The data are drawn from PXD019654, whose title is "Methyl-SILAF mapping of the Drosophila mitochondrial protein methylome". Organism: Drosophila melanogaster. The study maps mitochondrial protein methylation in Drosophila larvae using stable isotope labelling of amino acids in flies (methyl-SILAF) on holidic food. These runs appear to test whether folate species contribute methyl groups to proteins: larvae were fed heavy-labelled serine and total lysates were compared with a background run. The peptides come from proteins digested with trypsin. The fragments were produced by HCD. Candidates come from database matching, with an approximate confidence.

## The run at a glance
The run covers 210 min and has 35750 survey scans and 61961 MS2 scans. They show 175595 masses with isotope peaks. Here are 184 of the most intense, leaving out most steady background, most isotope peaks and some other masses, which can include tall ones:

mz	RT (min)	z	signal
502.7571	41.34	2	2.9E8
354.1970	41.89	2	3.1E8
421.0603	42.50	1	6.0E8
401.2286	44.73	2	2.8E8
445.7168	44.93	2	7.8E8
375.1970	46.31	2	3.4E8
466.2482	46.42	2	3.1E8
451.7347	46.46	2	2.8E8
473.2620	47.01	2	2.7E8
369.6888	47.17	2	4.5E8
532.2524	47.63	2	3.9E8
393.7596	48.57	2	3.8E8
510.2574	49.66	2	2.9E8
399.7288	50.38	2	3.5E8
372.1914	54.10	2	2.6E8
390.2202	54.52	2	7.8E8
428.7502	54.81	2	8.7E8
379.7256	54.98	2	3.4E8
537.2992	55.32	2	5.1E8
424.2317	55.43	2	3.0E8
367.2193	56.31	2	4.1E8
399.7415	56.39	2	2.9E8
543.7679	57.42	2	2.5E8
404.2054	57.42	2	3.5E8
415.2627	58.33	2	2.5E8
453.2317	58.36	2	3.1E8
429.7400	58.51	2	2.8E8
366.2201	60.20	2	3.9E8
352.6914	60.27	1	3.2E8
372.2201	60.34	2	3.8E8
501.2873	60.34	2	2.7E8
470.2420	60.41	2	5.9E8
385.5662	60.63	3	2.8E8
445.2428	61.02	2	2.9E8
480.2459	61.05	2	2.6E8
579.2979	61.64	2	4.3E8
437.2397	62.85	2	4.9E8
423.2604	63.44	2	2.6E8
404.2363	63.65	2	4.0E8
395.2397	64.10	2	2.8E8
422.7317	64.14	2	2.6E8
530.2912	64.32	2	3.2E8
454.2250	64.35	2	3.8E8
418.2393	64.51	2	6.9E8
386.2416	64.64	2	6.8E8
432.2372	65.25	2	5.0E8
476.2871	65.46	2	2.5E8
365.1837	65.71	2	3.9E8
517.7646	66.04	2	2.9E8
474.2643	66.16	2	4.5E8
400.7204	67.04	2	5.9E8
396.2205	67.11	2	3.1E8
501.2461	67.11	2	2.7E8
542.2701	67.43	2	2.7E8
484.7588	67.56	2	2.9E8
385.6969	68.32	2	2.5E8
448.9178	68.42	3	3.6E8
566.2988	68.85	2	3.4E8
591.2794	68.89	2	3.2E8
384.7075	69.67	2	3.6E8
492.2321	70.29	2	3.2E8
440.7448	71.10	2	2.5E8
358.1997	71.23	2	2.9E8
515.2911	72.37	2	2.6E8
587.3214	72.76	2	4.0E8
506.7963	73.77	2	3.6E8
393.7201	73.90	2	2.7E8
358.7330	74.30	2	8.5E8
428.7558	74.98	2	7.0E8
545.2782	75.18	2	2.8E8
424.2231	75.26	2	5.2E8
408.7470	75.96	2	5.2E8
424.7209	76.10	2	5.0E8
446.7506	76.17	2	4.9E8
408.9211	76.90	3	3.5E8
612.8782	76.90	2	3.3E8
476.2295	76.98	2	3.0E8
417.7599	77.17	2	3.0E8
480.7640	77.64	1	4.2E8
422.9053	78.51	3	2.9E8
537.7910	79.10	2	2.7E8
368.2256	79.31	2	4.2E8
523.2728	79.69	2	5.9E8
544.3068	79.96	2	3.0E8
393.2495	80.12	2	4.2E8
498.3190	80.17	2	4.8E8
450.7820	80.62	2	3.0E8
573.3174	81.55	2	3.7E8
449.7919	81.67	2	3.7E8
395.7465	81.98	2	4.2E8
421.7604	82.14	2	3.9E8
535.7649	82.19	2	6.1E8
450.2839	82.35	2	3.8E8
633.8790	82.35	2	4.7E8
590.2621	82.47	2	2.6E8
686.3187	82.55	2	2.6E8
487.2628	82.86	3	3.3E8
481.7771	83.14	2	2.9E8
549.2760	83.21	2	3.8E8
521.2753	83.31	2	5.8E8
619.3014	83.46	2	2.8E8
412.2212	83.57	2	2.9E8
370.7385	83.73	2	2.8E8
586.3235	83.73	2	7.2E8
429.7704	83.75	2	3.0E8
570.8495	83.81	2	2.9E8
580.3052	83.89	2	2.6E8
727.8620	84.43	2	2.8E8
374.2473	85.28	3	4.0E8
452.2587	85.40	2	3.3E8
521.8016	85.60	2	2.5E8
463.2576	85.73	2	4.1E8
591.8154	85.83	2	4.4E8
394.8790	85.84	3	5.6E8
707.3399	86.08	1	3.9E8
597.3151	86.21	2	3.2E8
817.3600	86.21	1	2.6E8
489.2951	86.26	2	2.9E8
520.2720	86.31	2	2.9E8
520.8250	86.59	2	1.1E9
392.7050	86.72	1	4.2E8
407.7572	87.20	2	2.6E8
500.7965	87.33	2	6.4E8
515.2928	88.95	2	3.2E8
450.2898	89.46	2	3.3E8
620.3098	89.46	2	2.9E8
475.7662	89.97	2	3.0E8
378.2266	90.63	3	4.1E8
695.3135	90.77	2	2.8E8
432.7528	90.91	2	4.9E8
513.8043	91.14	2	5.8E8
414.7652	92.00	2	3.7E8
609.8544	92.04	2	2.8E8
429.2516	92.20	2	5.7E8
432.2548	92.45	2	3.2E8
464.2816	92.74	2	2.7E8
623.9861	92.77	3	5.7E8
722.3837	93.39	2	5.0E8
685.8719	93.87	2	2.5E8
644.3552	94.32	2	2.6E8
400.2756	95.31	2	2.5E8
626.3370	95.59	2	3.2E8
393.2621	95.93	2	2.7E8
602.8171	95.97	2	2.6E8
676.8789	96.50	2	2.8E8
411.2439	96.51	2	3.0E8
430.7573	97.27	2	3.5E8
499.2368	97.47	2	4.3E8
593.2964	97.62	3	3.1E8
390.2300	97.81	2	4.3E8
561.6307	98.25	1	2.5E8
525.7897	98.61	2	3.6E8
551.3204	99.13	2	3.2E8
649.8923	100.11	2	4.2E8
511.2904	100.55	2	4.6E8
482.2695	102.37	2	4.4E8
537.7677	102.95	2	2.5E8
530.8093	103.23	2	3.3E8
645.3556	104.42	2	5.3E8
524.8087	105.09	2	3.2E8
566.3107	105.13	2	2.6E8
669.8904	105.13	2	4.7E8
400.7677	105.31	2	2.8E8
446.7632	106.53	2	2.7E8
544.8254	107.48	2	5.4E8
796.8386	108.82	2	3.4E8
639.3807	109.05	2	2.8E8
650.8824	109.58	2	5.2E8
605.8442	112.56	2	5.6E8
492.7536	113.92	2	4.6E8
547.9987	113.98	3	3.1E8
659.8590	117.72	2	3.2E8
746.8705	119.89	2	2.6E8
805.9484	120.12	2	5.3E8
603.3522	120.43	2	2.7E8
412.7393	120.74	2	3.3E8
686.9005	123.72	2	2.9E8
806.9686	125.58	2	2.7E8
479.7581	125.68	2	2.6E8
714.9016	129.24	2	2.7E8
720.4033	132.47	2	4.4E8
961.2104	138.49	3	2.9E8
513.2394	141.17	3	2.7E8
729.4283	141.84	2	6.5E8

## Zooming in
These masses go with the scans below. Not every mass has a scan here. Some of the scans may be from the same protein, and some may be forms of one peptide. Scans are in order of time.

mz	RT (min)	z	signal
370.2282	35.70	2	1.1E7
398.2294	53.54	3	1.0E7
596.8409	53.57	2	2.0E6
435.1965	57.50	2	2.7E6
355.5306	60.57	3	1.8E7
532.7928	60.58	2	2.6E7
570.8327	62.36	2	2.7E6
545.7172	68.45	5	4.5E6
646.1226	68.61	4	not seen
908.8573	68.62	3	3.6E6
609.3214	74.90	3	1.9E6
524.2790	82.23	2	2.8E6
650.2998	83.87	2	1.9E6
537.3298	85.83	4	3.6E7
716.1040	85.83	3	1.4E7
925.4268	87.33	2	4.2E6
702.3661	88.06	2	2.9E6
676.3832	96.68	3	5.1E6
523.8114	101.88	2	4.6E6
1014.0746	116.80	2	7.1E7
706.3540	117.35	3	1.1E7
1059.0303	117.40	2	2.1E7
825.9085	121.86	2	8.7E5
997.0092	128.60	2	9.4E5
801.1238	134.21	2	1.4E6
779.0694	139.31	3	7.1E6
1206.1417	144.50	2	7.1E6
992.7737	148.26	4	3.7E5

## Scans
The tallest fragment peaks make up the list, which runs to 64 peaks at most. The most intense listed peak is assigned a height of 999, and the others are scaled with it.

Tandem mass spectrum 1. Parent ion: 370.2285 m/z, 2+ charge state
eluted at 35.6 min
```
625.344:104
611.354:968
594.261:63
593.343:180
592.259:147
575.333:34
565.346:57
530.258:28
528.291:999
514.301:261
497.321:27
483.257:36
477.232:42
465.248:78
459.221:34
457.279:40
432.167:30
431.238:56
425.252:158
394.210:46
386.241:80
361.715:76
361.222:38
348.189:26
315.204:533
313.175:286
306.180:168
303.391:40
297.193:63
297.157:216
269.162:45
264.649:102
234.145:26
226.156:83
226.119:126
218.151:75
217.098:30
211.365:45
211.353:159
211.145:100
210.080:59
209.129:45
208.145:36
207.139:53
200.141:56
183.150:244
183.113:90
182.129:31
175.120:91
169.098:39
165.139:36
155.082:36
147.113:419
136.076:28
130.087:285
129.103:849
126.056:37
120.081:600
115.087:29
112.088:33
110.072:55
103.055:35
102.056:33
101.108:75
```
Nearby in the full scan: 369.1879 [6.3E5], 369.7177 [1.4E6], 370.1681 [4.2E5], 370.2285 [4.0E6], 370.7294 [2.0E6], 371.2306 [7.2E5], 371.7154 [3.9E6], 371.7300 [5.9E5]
Explained peaks: y1 +K = 147.113, y2 +A = 218.151, y3 +P = 315.204, y4 +A = 386.241, y5 +A = 457.279, y6 +G = 514.301, y7 +P = 611.354, y7^2+ = 306.180, b2 +KP = 226.156, b5 +GAA = 425.252, b7 +PA = 593.343, y1-H2O = 129.103, y1-NH3 = 130.087, y2-H2O = 200.141, y3-H2O = 297.193, b2-H2O = 208.145, b2-NH3 = 209.129, b4-NH3^2+ = 169.098, b7-H2O = 575.333, a1 = 101.108, a7 = 565.346, precursor-H2O^2+ = 361.222, precursor-NH3^2+ = 361.715, PGA internal = 226.119, PGAA internal = 297.157, PGAAP internal = 394.210, PGAAPA internal = 465.248
Ranking: {"KPGAAPAK": "99%"}

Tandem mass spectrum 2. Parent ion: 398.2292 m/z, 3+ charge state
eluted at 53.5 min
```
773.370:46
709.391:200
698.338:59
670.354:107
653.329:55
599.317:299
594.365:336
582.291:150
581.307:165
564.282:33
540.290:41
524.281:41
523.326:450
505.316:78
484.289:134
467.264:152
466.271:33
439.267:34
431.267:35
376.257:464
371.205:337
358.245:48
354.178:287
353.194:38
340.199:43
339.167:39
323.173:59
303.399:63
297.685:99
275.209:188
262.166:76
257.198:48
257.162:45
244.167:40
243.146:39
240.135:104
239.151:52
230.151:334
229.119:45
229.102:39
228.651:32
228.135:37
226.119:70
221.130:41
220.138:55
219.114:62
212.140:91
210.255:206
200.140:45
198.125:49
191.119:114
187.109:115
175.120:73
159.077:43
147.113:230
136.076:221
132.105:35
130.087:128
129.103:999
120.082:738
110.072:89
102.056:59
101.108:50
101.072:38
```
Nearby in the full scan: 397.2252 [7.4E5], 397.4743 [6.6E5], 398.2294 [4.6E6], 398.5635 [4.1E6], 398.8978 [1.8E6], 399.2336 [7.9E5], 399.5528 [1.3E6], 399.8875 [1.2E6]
Explained peaks: y1 +K = 147.113, y2 +K = 275.209, y3 +T = 376.257, y4 +F = 523.326, y4^2+ = 262.166, y5 +A = 594.365, y5^2+ = 297.685, y6 +D = 709.391, b2 +KQ = 257.162, b3 +N = 371.205, b4 +L = 484.289, b5 +D = 599.317, b6 +A = 670.354, y1-H2O = 129.103, y1-NH3 = 130.087, y2-H2O = 257.198, y3-H2O = 358.245, y4-H2O = 505.316, y9-NH3^2+ = 524.281, b2-H2O = 239.151, b2-NH3 = 240.135, b3-H2O = 353.194, b3-NH3 = 354.178, b4-NH3 = 467.264, b5-H2O = 581.307, b5-NH3 = 582.291, b6-NH3 = 653.329, a1 = 101.108, AF-CO internal = 191.119, NL-CO internal = 200.140, TK-H2O internal = 212.140, AF internal = 219.114, NL internal = 228.135, LD internal = 229.119, TK internal = 230.151, Q immonium = 101.072, F immonium = 120.082
Ranking: {"KQNLDAFTKK": "99%"}

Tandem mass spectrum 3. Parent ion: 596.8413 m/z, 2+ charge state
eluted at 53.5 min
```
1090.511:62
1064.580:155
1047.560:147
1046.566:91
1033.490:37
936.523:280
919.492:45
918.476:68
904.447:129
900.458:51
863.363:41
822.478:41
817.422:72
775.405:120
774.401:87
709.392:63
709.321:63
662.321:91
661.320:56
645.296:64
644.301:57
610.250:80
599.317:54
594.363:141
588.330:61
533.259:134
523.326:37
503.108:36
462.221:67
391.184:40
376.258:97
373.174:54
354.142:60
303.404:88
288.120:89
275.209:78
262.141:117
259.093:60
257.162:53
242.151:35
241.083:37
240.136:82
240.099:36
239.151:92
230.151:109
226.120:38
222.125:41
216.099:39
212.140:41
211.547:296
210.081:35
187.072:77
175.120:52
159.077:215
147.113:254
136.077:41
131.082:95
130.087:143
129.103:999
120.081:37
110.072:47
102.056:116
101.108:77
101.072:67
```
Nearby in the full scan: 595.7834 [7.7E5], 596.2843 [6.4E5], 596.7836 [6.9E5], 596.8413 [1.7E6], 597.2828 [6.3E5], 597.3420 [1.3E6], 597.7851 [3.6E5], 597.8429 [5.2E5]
Same neutral mass as scan 2, at another charge and at about the same time. Shared peaks include scan 2's b2, b5, y1, y2, y3, y4, y5 and y6.
Explained peaks: y1 +K = 147.113, y2 +K = 275.209, y3 +T = 376.258, y4 +F = 523.326, y5 +A = 594.363, y6 +D = 709.392, y7 +L = 822.478, y8 +N = 936.523, y9 +Q = 1064.580, b2 +KQ = 257.162, b5 +NLD = 599.317, b7 +AF = 817.422, b8 +T = 918.476, b9 +K = 1046.566, y1-H2O = 129.103, y1-NH3 = 130.087, y8-NH3 = 919.492, y9-NH3 = 1047.560, b2-H2O = 239.151, b2-NH3 = 240.136, b8-H2O = 900.458, a1 = 101.108, precursor-NH3^2+ = 588.330, Q immonium = 101.072, F immonium = 120.081
Ranking: {"KQNLDAFTKK": "99%"}
Looks chimeric with: TGEELQAAEDK, charge 2, m/z 595.78; its peaks: b2 = 159.077, y2 = 262.141, b3 = 288.120, y3 = 391.184, y4 = 462.221, y5 = 533.259, y6 = 661.320, y7 = 774.401

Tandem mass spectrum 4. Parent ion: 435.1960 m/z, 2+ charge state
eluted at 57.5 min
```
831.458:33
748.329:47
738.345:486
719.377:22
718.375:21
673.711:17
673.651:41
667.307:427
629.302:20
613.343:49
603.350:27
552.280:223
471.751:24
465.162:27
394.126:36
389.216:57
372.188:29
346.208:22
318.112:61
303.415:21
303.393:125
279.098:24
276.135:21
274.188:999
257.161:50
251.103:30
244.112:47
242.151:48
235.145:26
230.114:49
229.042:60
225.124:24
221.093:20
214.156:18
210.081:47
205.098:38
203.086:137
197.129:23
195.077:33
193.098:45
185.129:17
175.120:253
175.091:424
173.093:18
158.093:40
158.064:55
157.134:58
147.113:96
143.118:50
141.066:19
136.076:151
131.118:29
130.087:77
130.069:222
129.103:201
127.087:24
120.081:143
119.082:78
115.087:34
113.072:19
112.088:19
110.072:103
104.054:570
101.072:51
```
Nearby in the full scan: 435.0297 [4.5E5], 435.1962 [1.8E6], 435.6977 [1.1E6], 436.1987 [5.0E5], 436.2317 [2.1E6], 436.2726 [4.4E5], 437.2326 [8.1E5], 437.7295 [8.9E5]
Explained peaks: y1 +R = 175.120, y2 +V = 274.188, y3 +D = 389.216, y4 +Y = 552.280, y5 +D = 667.307, y6 +A = 738.345, b2 +MA = 203.086, b3 +D = 318.112, y1-NH3 = 158.093, y2-NH3 = 257.161, y3-NH3 = 372.188, a2 = 175.091, DY-CO internal = 251.103, DY internal = 279.098, DYD internal = 394.126, ADYD internal = 465.162, M immonium = 104.054, R-NH3 immonium = 112.088, Y immonium = 136.076
Ranking: {"MADYDVR": "99%"}

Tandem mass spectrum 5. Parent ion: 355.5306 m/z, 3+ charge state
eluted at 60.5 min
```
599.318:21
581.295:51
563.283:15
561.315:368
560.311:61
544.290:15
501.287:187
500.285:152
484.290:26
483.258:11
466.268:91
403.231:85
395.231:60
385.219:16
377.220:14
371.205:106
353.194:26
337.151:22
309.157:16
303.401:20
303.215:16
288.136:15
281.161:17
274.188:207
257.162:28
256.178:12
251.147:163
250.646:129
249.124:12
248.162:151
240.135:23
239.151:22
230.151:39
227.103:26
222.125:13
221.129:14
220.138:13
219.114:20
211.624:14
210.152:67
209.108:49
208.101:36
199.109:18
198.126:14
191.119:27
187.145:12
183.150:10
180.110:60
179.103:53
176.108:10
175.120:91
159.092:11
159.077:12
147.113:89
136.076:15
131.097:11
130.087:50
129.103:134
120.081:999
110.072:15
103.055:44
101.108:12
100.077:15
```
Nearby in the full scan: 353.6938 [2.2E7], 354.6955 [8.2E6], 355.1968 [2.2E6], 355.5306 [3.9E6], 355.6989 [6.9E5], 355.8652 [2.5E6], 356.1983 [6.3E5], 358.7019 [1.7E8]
Compared with scan 2, the neutral mass is about 128.10 Da lighter. Recurring here: scan 2's b2, b3, b4, b5 and y1. Shifted by that mass: that scan's y3 to 248.162 (y2 here), y4 to 395.231 (y3 here), y5 to 466.268 (y4 here), y6 to 581.295 (y5 here).
Explained peaks: y1 +K = 147.113, y2 +T = 248.162, y3 +F = 395.231, y4 +A = 466.268, y5 +D = 581.295, b2 +KQ = 257.162, b3 +N = 371.205, b4 +L = 484.290, b5 +D = 599.318, y1-H2O = 129.103, y1-NH3 = 130.087, y2-H2O = 230.151, y3-H2O = 377.220, y5-H2O = 563.283, b2-H2O = 239.151, b2-NH3 = 240.135, b3-H2O = 353.194, a1 = 101.108, AF-CO internal = 191.119, AF internal = 219.114, FT-CO internal = 221.129, FT internal = 249.124, F immonium = 120.081
Ranking: {"KQNLDAFTK": "99%"}

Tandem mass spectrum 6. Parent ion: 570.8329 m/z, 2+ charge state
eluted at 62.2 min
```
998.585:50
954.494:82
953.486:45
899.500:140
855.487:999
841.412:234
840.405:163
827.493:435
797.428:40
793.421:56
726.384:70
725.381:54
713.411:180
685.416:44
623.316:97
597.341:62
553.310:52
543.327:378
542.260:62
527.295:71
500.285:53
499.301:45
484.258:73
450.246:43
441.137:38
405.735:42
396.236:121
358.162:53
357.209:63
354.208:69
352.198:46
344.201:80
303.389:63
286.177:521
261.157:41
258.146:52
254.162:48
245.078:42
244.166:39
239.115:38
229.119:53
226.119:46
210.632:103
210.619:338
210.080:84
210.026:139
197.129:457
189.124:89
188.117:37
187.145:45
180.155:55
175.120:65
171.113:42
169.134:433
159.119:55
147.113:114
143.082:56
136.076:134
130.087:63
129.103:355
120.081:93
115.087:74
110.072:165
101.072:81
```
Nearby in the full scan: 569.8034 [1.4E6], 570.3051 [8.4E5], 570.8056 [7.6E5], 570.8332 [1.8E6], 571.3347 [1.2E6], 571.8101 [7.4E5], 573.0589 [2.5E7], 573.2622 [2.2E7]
Explained peaks: y2 +VA = 189.124, y3 +P = 286.177, y10 = 998.585, b2 +AA = 143.082, b4 +PR = 396.236, b7^2+ +PPP = 344.201, b9 +PA = 855.487, y2-H2O = 171.113, a2 = 115.087, a9 = 827.493
Ranking: {"AAPRPPPPAPVA": "99%"}

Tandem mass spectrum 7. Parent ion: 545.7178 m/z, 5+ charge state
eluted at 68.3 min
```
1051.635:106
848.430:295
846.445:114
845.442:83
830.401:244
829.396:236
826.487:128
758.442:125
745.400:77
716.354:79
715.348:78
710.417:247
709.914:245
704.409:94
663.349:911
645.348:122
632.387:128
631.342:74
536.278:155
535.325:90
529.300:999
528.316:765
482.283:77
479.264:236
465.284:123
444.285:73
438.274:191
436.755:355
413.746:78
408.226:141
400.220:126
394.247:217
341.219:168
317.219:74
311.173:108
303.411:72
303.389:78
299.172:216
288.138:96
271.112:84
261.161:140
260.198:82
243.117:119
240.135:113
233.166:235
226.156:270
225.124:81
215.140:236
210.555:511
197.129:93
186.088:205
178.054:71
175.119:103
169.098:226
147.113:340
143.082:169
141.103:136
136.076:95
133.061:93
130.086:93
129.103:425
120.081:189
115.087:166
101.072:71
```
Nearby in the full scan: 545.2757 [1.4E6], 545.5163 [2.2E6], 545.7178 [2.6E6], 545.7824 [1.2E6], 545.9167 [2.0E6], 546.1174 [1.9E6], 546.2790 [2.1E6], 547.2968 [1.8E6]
Explained peaks: y1 +K = 147.113, y3 +PP = 341.219, y4 +P = 438.274, y5 +P = 535.325, y8 +PPP = 826.487, y8^2+ = 413.746, y10 +PK = 1051.635, y15^2+ = 709.914, y16^2+ +P = 758.442, b2 +AA = 143.082, b3 +P = 240.135, b4 +A = 311.173, b5 +P = 408.226, b6 +A = 479.264, y1-H2O = 129.103, y1-NH3 = 130.086, y2-H2O = 226.156, a2 = 115.087, APKP internal = 394.247, y15^2+ isotope = 710.417
Ranking: {"AAPAPAAAPKPAPPPPAAGAPKPPPPPPPK with an M+1 precursor": "90%"}

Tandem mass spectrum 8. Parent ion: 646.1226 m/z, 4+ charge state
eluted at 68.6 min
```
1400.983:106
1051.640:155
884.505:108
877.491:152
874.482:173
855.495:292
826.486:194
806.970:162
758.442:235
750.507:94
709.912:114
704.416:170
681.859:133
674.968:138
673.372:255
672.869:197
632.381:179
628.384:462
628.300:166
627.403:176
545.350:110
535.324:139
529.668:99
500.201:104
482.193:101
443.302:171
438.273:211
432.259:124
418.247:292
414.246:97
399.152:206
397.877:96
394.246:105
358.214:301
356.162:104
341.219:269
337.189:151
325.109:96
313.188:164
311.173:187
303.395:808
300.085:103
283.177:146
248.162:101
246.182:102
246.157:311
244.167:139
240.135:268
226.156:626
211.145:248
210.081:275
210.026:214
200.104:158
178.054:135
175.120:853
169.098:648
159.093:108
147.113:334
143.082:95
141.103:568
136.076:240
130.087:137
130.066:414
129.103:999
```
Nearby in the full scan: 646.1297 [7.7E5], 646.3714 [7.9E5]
Explained peaks: y1 +K = 147.113, y2 +P = 244.167, y3 +P = 341.219, y4 +P = 438.273, y5 +P = 535.324, y6 +P = 632.381, y8 +PP = 826.486, y10 +PK = 1051.640, y15^2+ = 709.912, y16^2+ +P = 758.442, y17^2+ +P = 806.970, y18^2+ +P = 855.495, b2 +PA = 169.098, b4 +PA = 337.189, b8 = 704.416, y1-H2O = 129.103, y1-NH3 = 130.087, y2-H2O = 226.156, a2 = 141.103, AAG internal = 200.104, APA internal = 240.135, APAA internal = 311.173, APKP internal = 394.246
Ranking: {"PAPAAAPKPAPPPPAAGAPKPPPPPPPK": "99%"}

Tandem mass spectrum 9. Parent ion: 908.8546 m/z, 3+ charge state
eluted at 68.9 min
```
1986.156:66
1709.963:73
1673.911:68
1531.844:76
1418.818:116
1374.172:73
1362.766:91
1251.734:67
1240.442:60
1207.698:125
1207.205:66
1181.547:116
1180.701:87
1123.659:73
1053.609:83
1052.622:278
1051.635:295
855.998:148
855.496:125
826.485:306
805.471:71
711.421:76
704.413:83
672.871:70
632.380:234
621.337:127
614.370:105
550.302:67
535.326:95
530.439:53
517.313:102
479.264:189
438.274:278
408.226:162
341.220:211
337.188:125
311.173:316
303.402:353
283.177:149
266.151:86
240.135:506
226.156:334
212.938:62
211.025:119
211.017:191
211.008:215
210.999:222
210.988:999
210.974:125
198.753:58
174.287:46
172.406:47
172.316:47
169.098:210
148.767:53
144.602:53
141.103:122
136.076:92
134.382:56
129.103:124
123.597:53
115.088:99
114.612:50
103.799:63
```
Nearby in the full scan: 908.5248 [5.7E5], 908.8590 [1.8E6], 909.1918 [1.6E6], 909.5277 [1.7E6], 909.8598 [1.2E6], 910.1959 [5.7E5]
Explained peaks: y3 +PPK = 341.220, y4 +P = 438.274, y5 +P = 535.326, y6 +P = 632.380, y8 +PP = 826.485, y10 +PK = 1051.635, y15 = 1418.818, y18^2+ +PPP = 855.496, y26^2+ = 1207.205, b3 +AAP = 240.135, b4 +A = 311.173, b5 +P = 408.226, b6 +A = 479.264, b7 +A = 550.302, b8 +A = 621.337, y1-H2O = 129.103, y2-H2O = 226.156, a2 = 115.088, a4 = 283.177, PAP internal = 266.151, APAP internal = 337.188, PKPPP internal = 517.313, PKPPPP internal = 614.370, y18^2+ isotope = 855.998, y26^2+ isotope = 1207.698
Ranking: {"AAPAPAAAPKPAPPPPAAGAPKPPPPPPPK with an M+1 precursor": "90%"}

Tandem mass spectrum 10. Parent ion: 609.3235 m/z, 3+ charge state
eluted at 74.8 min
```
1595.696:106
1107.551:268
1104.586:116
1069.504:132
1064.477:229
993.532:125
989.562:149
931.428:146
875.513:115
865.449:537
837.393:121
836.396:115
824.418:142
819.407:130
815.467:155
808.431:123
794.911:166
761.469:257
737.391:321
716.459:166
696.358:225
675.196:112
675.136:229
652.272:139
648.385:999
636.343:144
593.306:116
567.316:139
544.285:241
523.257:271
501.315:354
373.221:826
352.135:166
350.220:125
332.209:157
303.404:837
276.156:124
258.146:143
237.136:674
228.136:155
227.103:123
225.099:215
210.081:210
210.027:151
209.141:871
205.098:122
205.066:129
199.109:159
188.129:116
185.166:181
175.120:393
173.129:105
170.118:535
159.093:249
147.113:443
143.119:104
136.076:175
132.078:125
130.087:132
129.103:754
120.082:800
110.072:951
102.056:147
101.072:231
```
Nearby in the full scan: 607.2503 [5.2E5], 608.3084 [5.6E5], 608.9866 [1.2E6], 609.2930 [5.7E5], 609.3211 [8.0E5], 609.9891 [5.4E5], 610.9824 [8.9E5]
Explained peaks: y1 +R = 175.120, y3 +PT = 373.221, y4 +K = 501.315, y5 +F = 648.385, y6 +I = 761.469, y7 +N = 875.513, y8 +N = 989.562, y9 +D = 1104.586, y13^2+ = 794.911, b2 +HV = 237.136, b3 +L = 350.220, b5 +NE = 593.306, b7 +QD = 836.396, b9 +NN = 1064.477, y9-NH3^2+ = 544.285, b3-H2O = 332.209, a2 = 209.141, PT internal = 199.109, LN internal = 228.136, Q immonium = 101.072, E immonium = 102.056, H immonium = 110.072, F immonium = 120.082, b7 isotope = 837.393
Ranking: {"HVLNEQDNNIFKPTR with an M+1 precursor": "99%"}

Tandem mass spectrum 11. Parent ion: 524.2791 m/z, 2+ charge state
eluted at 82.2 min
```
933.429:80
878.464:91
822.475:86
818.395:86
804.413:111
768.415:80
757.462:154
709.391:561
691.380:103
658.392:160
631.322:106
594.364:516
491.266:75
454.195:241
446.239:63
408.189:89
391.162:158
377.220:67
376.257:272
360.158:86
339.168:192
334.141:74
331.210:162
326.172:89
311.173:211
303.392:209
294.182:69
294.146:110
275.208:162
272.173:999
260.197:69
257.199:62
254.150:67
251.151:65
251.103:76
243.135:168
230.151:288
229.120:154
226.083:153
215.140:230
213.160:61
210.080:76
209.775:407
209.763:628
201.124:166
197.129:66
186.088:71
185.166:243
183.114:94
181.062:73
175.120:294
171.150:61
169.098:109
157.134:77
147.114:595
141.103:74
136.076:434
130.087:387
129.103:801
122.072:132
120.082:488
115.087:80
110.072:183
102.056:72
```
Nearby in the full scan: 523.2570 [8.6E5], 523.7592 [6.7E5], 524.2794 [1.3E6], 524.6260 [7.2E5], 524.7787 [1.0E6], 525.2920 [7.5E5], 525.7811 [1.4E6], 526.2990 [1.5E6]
Relative to scan 2, the neutral mass is about 145.12 Da lighter. Shared peaks include that scan's y1, y2, y3, y5 and y6. Moved by the same mass: that scan's b3 to 226.083 (b2 here), b4 to 339.168 (b3 here), b5 to 454.195 (b4 here).
Explained peaks: y1 +K = 147.114, y2 +K = 275.208, y3 +T = 376.257, y5 +AF = 594.364, y6 +D = 709.391, y7 +L = 822.475, b2 +[Gln->pyro-Glu]-QN = 226.083, b3 +L = 339.168, b4 +D = 454.195, y1-H2O = 129.103, y1-NH3 = 130.087, y2-H2O = 257.199, y6-H2O = 691.380, a3 = 311.173, DAF internal = 334.141, FTK internal = 377.220, F immonium = 120.082
Ranking: {"[Gln->pyro-Glu]-QNLDAFTKK": "99%"}

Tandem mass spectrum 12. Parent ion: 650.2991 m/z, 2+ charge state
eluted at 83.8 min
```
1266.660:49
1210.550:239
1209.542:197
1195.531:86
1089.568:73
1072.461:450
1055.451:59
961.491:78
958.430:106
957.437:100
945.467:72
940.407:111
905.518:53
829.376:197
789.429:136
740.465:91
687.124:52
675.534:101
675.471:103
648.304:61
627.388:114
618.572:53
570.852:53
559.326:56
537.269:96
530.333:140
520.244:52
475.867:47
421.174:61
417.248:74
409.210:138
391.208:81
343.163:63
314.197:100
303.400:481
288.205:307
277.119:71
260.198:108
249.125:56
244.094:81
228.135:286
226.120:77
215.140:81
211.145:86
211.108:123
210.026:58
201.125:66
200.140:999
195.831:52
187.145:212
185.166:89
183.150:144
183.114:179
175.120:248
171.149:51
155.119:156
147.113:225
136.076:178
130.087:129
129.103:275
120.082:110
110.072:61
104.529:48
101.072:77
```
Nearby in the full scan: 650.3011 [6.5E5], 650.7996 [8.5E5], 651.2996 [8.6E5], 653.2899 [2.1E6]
Explained peaks: y1 +K = 147.113, y3 +FD = 409.210, y4 +Q = 537.269, y6 +YE = 829.376, y7 +Q = 957.437, y8 +D = 1072.461, b2 +NL = 228.135, b3 +D = 343.163, y1-H2O = 129.103, y1-NH3 = 130.087, y4-NH3 = 520.244, y5-H2O = 648.304, y7-NH3 = 940.407, b2-NH3 = 211.108, a2 = 200.140, QYE internal = 421.174, Q immonium = 101.072, F immonium = 120.082, Y immonium = 136.076
Ranking: {"NLDQYEQFDK": "99%"}

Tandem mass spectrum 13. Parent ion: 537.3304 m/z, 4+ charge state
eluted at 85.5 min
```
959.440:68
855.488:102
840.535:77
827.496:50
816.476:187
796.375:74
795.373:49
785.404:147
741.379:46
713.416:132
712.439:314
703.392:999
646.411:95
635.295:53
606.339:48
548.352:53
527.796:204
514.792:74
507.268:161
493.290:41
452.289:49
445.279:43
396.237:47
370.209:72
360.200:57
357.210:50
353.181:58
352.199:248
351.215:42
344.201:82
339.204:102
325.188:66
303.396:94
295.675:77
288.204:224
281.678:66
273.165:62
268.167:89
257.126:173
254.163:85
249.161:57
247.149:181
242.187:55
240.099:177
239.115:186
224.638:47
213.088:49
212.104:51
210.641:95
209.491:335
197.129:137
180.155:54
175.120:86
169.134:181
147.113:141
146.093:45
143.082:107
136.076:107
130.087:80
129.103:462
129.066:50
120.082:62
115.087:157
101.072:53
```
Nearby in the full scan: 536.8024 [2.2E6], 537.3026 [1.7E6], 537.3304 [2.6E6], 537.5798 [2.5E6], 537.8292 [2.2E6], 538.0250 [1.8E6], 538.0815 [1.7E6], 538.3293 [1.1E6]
Relative to scan 6, this peptide measures about 1005.64 Da heavier. Recurring here: that scan's b2, b4, b7^2+ and b9.
Explained peaks: y1 +K = 147.113, y4 +AQV = 445.279, y7 +PAV = 712.439, y8 +K = 840.535, y11^2+ +AAL = 548.352, y13^2+ +PV = 646.411, b2 +AA = 143.082, b4 +PR = 396.237, b5 +P = 493.290, b5^2+ = 247.149, b6^2+ +P = 295.675, b7^2+ +P = 344.201, b9 +PA = 855.488, y1-H2O = 129.103, y1-NH3 = 130.087, a2 = 115.087, a9 = 827.496, APV internal = 268.167, APVA internal = 339.204, PRP internal = 351.215, AVAQ internal = 370.209, PVAAL internal = 452.289, Q immonium = 101.072
Ranking: {"AAPRPPPPAPVAALKPAVAQVK": "99%"}

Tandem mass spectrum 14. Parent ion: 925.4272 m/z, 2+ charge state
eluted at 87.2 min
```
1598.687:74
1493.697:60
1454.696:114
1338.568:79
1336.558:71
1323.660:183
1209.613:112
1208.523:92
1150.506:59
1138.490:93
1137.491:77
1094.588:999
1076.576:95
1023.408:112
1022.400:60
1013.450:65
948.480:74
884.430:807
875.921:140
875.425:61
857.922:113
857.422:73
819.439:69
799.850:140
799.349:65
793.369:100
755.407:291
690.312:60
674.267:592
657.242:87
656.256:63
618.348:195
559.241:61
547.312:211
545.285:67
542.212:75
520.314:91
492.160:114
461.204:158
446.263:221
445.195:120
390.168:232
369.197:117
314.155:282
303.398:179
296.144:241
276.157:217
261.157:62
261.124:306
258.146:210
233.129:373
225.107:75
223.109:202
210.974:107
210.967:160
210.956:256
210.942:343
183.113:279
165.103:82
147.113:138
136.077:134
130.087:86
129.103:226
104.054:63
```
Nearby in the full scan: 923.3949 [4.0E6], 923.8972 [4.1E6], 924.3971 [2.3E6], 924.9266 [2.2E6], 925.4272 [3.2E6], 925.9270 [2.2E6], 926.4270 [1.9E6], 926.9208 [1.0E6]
Explained peaks: none made
Ranking: no reliable match

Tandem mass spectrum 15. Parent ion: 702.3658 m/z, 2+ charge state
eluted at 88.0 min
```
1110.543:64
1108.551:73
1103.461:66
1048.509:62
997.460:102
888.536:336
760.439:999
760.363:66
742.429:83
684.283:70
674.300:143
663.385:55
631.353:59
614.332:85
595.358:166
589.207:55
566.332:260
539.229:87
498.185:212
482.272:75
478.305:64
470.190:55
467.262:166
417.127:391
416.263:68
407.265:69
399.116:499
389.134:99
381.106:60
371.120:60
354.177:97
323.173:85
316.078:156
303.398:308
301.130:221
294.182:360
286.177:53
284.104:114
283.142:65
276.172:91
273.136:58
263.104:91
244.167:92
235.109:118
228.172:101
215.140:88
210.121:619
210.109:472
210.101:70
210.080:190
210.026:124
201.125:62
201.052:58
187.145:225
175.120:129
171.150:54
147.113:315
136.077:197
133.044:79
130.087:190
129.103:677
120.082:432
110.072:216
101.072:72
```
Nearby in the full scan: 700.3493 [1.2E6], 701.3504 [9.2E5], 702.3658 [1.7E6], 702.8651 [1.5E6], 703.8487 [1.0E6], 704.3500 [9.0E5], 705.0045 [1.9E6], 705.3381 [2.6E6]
Explained peaks: y1 +K = 147.113, y2 +F = 294.182, y3 +L = 407.265, y4 +A = 478.305, y6 +GQ = 663.385, y7 +P = 760.439, y8 +K = 888.536, b2 +[Formyl]-DG = 201.052, b3 +D = 316.078, b4 +T = 417.127, b10 = 997.460, b11 +L = 1110.543, y1-H2O = 129.103, y1-NH3 = 130.087, y2-H2O = 276.172, b4-H2O = 399.116, b5-H2O = 498.185, a4 = 389.134, PGQ internal = 283.142, PGQA internal = 354.177, PGQAL internal = 467.262, PGQALF internal = 614.332, Q immonium = 101.072, F immonium = 120.082
Ranking: {"[Formyl]-DGDTVKPGQALFK": "90%"}

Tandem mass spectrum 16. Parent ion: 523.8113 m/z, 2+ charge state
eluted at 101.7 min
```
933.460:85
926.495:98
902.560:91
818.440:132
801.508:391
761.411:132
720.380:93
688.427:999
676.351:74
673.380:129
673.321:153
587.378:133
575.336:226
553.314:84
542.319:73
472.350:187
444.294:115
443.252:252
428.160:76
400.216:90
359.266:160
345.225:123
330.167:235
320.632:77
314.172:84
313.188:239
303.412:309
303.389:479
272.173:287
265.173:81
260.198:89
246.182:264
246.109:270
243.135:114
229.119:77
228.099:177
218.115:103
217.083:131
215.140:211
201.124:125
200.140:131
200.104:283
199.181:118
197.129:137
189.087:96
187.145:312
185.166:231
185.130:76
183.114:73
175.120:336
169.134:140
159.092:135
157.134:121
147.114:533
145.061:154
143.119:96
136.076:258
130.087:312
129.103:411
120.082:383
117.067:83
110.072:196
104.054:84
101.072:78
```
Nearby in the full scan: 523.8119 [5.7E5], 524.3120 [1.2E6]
Explained peaks: y1 +K = 147.114, y2 +V = 246.182, y3 +L = 359.266, y4 +I = 472.350, y5 +D = 587.378, y6 +T = 688.427, y7 +L = 801.508, y8 +T = 902.560, b2 +SG = 145.061, b3 +T = 246.109, y1-H2O = 129.103, y1-NH3 = 130.087, b3-H2O = 228.099, a2 = 117.067, a3 = 218.115, LTD internal = 330.167, LTDI internal = 443.252
Ranking: {"SGTLTDILVK": "99%"}

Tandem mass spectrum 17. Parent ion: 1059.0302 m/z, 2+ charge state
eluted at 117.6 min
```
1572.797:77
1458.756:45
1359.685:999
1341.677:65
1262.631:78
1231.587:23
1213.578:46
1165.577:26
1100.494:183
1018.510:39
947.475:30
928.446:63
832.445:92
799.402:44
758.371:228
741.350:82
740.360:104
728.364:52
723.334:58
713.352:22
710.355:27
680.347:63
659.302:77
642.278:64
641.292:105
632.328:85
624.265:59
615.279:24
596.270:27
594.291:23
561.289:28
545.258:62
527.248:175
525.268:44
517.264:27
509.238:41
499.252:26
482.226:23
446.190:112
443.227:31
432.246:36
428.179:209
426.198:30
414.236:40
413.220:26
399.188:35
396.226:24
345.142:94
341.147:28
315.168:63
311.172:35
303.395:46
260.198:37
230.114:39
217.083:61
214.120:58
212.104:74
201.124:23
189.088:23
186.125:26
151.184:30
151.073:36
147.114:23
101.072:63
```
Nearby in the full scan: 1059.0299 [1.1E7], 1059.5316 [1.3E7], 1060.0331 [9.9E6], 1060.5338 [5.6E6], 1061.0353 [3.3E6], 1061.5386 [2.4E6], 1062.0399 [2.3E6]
Explained peaks: y1 +K = 147.114, y2 +I = 260.198, y4 +GD = 432.246, y5 +E = 561.289, y6 +A = 632.328, y8 +SI = 832.445, y9 +D = 947.475, y10 +A = 1018.510, y11 +F = 1165.577, y12 +P = 1262.631, y13 +P = 1359.685, y13^2+ = 680.347, y14 +V = 1458.756, y15 +N = 1572.797, b2 +SE = 217.083, b3 +Q = 345.142, b4 +T = 446.190, b5 +V = 545.258, b6 +N = 659.302, b7 +V = 758.371, y4-H2O = 414.236, y13-H2O = 1341.677, b4-H2O = 428.179, b5-H2O = 527.248, b6-H2O = 641.292, b6-NH3 = 642.278, b7-H2O = 740.360, b7-NH3 = 741.350, a2 = 189.088, a5 = 517.264, VN-CO internal = 186.125, TV internal = 201.124, QT-H2O internal = 212.104, VN internal = 214.120, QT internal = 230.114, NVP internal = 311.172, TVN internal = 315.168, PPFA internal = 413.220, QTVN internal = 443.227, PPFADS internal = 615.279, Q immonium = 101.072
Ranking: {"SEQTVNVPPFADSIAEGDIK": "99%"}

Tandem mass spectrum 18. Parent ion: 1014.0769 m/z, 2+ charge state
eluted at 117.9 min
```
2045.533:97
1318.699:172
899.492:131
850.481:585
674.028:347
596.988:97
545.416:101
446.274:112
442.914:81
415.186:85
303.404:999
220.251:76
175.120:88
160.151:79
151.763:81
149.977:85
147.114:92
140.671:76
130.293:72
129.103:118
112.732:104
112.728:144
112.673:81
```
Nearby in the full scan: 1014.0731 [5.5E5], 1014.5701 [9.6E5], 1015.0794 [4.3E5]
Explained peaks: none made
Ranking: not identified

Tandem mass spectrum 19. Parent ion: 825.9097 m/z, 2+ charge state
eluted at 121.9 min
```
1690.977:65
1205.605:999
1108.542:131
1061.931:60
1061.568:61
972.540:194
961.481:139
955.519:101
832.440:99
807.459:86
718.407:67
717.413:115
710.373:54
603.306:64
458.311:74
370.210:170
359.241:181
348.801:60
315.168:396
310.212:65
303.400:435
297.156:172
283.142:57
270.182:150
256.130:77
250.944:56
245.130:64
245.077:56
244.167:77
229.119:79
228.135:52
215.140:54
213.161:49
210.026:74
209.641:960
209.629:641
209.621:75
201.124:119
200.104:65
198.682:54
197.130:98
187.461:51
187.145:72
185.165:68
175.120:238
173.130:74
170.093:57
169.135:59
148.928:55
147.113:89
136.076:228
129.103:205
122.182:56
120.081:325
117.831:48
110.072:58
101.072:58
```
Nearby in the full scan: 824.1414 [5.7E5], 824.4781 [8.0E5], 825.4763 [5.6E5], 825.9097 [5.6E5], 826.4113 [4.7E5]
Explained peaks: y1 +R = 175.120, y3 +AL = 359.241, y4 +V = 458.311, y6 +C[Carbamidomethyl]V = 717.413, y7 +D = 832.440, y8 +E = 961.481, y9 +F = 1108.542, y10 +P = 1205.605, y10^2+ = 603.306, b2 +LS = 201.124, b3 +N = 315.168, b3-H2O = 297.156, a2 = 173.130, VVA internal = 270.182, F immonium = 120.081
Ranking: {"LSNMPFEDC[Carbamidomethyl]VVALR": "99%"}

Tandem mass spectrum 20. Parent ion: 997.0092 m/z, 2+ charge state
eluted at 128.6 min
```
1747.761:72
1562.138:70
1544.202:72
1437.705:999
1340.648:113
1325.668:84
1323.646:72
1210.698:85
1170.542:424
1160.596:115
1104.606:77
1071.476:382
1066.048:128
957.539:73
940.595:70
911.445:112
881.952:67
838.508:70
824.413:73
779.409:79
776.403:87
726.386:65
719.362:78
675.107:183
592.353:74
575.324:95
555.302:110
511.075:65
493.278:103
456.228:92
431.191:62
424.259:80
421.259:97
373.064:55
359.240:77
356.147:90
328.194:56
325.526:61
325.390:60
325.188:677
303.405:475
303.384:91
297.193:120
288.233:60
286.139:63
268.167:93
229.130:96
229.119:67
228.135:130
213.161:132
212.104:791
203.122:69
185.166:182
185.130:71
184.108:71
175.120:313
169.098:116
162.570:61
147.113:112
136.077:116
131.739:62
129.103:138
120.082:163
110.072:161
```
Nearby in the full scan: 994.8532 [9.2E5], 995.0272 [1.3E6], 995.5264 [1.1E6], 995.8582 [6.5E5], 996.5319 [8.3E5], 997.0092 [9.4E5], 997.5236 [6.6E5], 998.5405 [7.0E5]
Explained peaks: none made
Ranking: not identified

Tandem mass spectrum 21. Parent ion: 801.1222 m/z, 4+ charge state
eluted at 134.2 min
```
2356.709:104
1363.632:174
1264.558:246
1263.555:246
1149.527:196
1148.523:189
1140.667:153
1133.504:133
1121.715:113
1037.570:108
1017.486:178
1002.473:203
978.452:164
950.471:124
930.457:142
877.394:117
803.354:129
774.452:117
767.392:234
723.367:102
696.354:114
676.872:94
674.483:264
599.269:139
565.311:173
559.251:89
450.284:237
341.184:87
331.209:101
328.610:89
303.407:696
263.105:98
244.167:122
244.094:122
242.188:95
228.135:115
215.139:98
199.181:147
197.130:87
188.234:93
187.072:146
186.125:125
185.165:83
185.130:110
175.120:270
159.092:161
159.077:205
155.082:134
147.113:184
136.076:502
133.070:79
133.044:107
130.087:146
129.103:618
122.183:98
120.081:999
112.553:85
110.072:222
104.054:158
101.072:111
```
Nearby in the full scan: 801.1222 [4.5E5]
Explained peaks: y1 +K = 147.113, y3 +FR = 450.284, y4 +D = 565.311, y5 +M = 696.354, y6 +A = 767.392, y7 +Y = 930.457, y8 +S = 1017.486, y9 +M = 1148.523, y10 +D = 1263.555, y13^2+ +NEV = 803.354, b2 +LK = 242.188, b9 = 1002.473, b10 +M = 1133.504, y1-H2O = 129.103, y1-NH3 = 130.087, Q immonium = 101.072, M immonium = 104.054, F immonium = 120.081, C(cam) immonium = 133.044, Y immonium = 136.076, y9 isotope = 1149.527, y10 isotope = 1264.558
Ranking: {"LKDAQNTC[Carbamidomethyl]AMLTTFNEVDMSYAMDFRK with an M+1 precursor": "90%", "LKDAQNTC[Carbamidomethyl]AMLTTFN[Deamidated]EVDMSYAMDFRK": "5%"}

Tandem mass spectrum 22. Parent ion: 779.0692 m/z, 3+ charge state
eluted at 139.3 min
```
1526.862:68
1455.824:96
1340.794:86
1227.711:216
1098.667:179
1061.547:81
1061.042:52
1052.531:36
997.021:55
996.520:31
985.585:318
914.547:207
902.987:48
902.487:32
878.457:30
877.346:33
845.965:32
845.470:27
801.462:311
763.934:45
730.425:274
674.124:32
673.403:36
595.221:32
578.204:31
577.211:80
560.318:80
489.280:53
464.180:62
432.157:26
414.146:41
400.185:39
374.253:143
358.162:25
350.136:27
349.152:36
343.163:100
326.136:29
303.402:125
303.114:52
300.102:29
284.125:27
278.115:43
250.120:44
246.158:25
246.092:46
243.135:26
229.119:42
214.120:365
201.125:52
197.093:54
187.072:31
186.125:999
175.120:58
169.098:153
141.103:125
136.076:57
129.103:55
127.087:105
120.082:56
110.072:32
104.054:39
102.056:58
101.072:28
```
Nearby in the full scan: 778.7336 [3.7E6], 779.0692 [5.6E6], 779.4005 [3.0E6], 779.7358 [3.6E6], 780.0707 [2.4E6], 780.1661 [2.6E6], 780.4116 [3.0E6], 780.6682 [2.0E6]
Explained peaks: y1 +R = 175.120, y2 +A = 246.158, y3 +K = 374.253, y4 +D = 489.280, y5 +A = 560.318, y6 +L = 673.403, y7 +G = 730.425, y8 +A = 801.462, y9 +L = 914.547, y10 +A = 985.585, y11 +I = 1098.667, y12 +E = 1227.711, y13 +I = 1340.794, y14 +D = 1455.824, y15 +A = 1526.862, y15^2+ = 763.934, y16^2+ +Y = 845.470, y17^2+ +N = 902.487, y19^2+ +GM = 996.520, y20^2+ +E = 1061.042, b2 +NV = 214.120, b3 +E = 343.163, b4 +G = 400.185, y20-NH3^2+ = 1052.531, b2-NH3 = 197.093, b3-NH3 = 326.136, a2 = 186.125, EG internal = 187.072, VE-CO internal = 201.125, VE internal = 229.119, IE internal = 243.135, MN internal = 246.092, NY-CO internal = 250.120, NY internal = 278.115, GMN internal = 303.114, NYA internal = 349.152, YAD internal = 350.136, DIE internal = 358.162, EGMN internal = 432.157, NYAD internal = 464.180, E immonium = 102.056, M immonium = 104.054, Y immonium = 136.076, y16^2+ isotope = 845.965, y17^2+ isotope = 902.987, y19^2+ isotope = 997.021, y20^2+ isotope = 1061.547
Ranking: {"NVEGMNYADIEIALAGLADKAR with an M+1 precursor": "99%"}

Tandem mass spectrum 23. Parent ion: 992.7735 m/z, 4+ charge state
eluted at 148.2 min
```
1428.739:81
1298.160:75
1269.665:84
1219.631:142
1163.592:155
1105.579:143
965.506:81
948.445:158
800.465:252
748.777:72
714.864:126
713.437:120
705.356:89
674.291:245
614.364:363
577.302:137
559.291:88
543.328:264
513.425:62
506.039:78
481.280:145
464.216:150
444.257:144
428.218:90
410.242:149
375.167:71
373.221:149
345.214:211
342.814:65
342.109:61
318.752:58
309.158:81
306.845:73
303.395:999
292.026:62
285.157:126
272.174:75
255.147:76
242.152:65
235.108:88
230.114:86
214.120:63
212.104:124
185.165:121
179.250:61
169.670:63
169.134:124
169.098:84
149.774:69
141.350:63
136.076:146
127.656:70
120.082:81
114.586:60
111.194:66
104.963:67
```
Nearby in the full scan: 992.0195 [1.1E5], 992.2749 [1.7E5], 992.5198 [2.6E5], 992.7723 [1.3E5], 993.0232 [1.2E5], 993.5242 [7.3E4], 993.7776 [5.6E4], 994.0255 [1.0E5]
Explained peaks: y2 +PR = 272.174, y3 +T = 373.221, y4 +A = 444.257, y5 +V = 543.328, y6 +A = 614.364, y7 +V = 713.437, y8 +S = 800.465, y20^2+ = 1105.579, y22^2+ +ID = 1219.631, y35^3+ = 1269.665, b3 +ASA = 230.114, b5 +YA = 464.216, b6 +L = 577.302, b7 +Q = 705.356, b9 +DQ = 948.445, y2-NH3 = 255.147, y4-NH3^2+ = 214.120, b3-H2O = 212.104, b4-H2O = 375.167, b6-H2O = 559.291, AY internal = 235.108, LQ internal = 242.152, VNA internal = 285.157, PVVN internal = 410.242, ALQD internal = 428.218, PVVNA internal = 481.280, Y immonium = 136.076
Ranking: {"ASAYALQDQPVVNAVIDGTDIVYRDYVDISVAVATPR with an M+3 precursor": "90%"}

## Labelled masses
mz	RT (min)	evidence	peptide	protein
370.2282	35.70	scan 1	KPGAAPAK	Dlst
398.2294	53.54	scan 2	KQNLDAFTKK	Dlst
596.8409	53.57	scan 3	KQNLDAFTKK	Dlst
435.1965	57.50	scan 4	MADYDVR	GstT3
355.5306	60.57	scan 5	KQNLDAFTK	Dlst
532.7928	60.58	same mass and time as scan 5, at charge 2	KQNLDAFTK	Dlst
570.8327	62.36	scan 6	AAPRPPPPAPVA	Dlst
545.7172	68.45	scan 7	AAPAPAAAPKPAPPPPAAGAPKPPPPPPPK with an M+1 precursor	Dlst
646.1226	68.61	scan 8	PAPAAAPKPAPPPPAAGAPKPPPPPPPK	Dlst
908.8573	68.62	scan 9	AAPAPAAAPKPAPPPPAAGAPKPPPPPPPK with an M+1 precursor	Dlst
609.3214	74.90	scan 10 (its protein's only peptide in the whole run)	HVLNEQDNNIFKPTR with an M+1 precursor	NOL1/NOP2/Sun domain family member 4 (Q9VPX3) (rests on one peptide)
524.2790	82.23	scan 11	[Gln->pyro-Glu]-QNLDAFTKK	Dlst
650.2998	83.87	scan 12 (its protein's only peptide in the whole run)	NLDQYEQFDK	NOL1/NOP2/Sun domain family member 4 (Q9VPX3) (rests on one peptide)
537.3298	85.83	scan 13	AAPRPPPPAPVAALKPAVAQVK	Dlst
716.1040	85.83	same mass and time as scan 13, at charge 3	AAPRPPPPAPVAALKPAVAQVK	Dlst
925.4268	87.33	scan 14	not assigned	-
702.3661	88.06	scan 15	[Formyl]-DGDTVKPGQALFK	Dlst
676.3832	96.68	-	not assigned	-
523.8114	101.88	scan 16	SGTLTDILVK	Dlst
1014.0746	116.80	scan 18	not assigned	-
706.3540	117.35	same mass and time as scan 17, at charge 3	SEQTVNVPPFADSIAEGDIK	Dlst
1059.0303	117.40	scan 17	SEQTVNVPPFADSIAEGDIK	Dlst
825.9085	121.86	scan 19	LSNMPFEDC[Carbamidomethyl]VVALR	GstT3
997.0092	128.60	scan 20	not assigned	-
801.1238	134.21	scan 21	LKDAQNTC[Carbamidomethyl]AMLTTFNEVDMSYAMDFRK with an M+1 precursor	Dlst
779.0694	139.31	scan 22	NVEGMNYADIEIALAGLADKAR with an M+1 precursor	Dlst
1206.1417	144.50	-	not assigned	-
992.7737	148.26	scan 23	ASAYALQDQPVVNAVIDGTDIVYRDYVDISVAVATPR with an M+3 precursor	Dlst

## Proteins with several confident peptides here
- Scans 1, 2, 3, 5, 6, 7, 8, 9, 11, 13, 15, 16, 17, 21, 22 and 23: 14 peptides of Dihydrolipoyllysine-residue succinyltransferase component of 2-oxoglutarate dehydrogenase complex, mitochondrial (Dlst, Q9VGQ1). These scans cover residues 75-94, 126-148, 150-157, 172-223, 255-290, 304-340 and 349-370 of its 468 residues.
- Scans 4 and 19: 2 peptides of glutathione transferase (GstT3, E1JJS1). These scans cover residues 65-78 and 222-228 of its 268 residues.
- Scans 10 and 12: 2 peptides of NOL1/NOP2/Sun domain family member 4 (l(2)10685, Q9VPX3). These scans cover residues 359-368 and 380-394 of its 503 residues.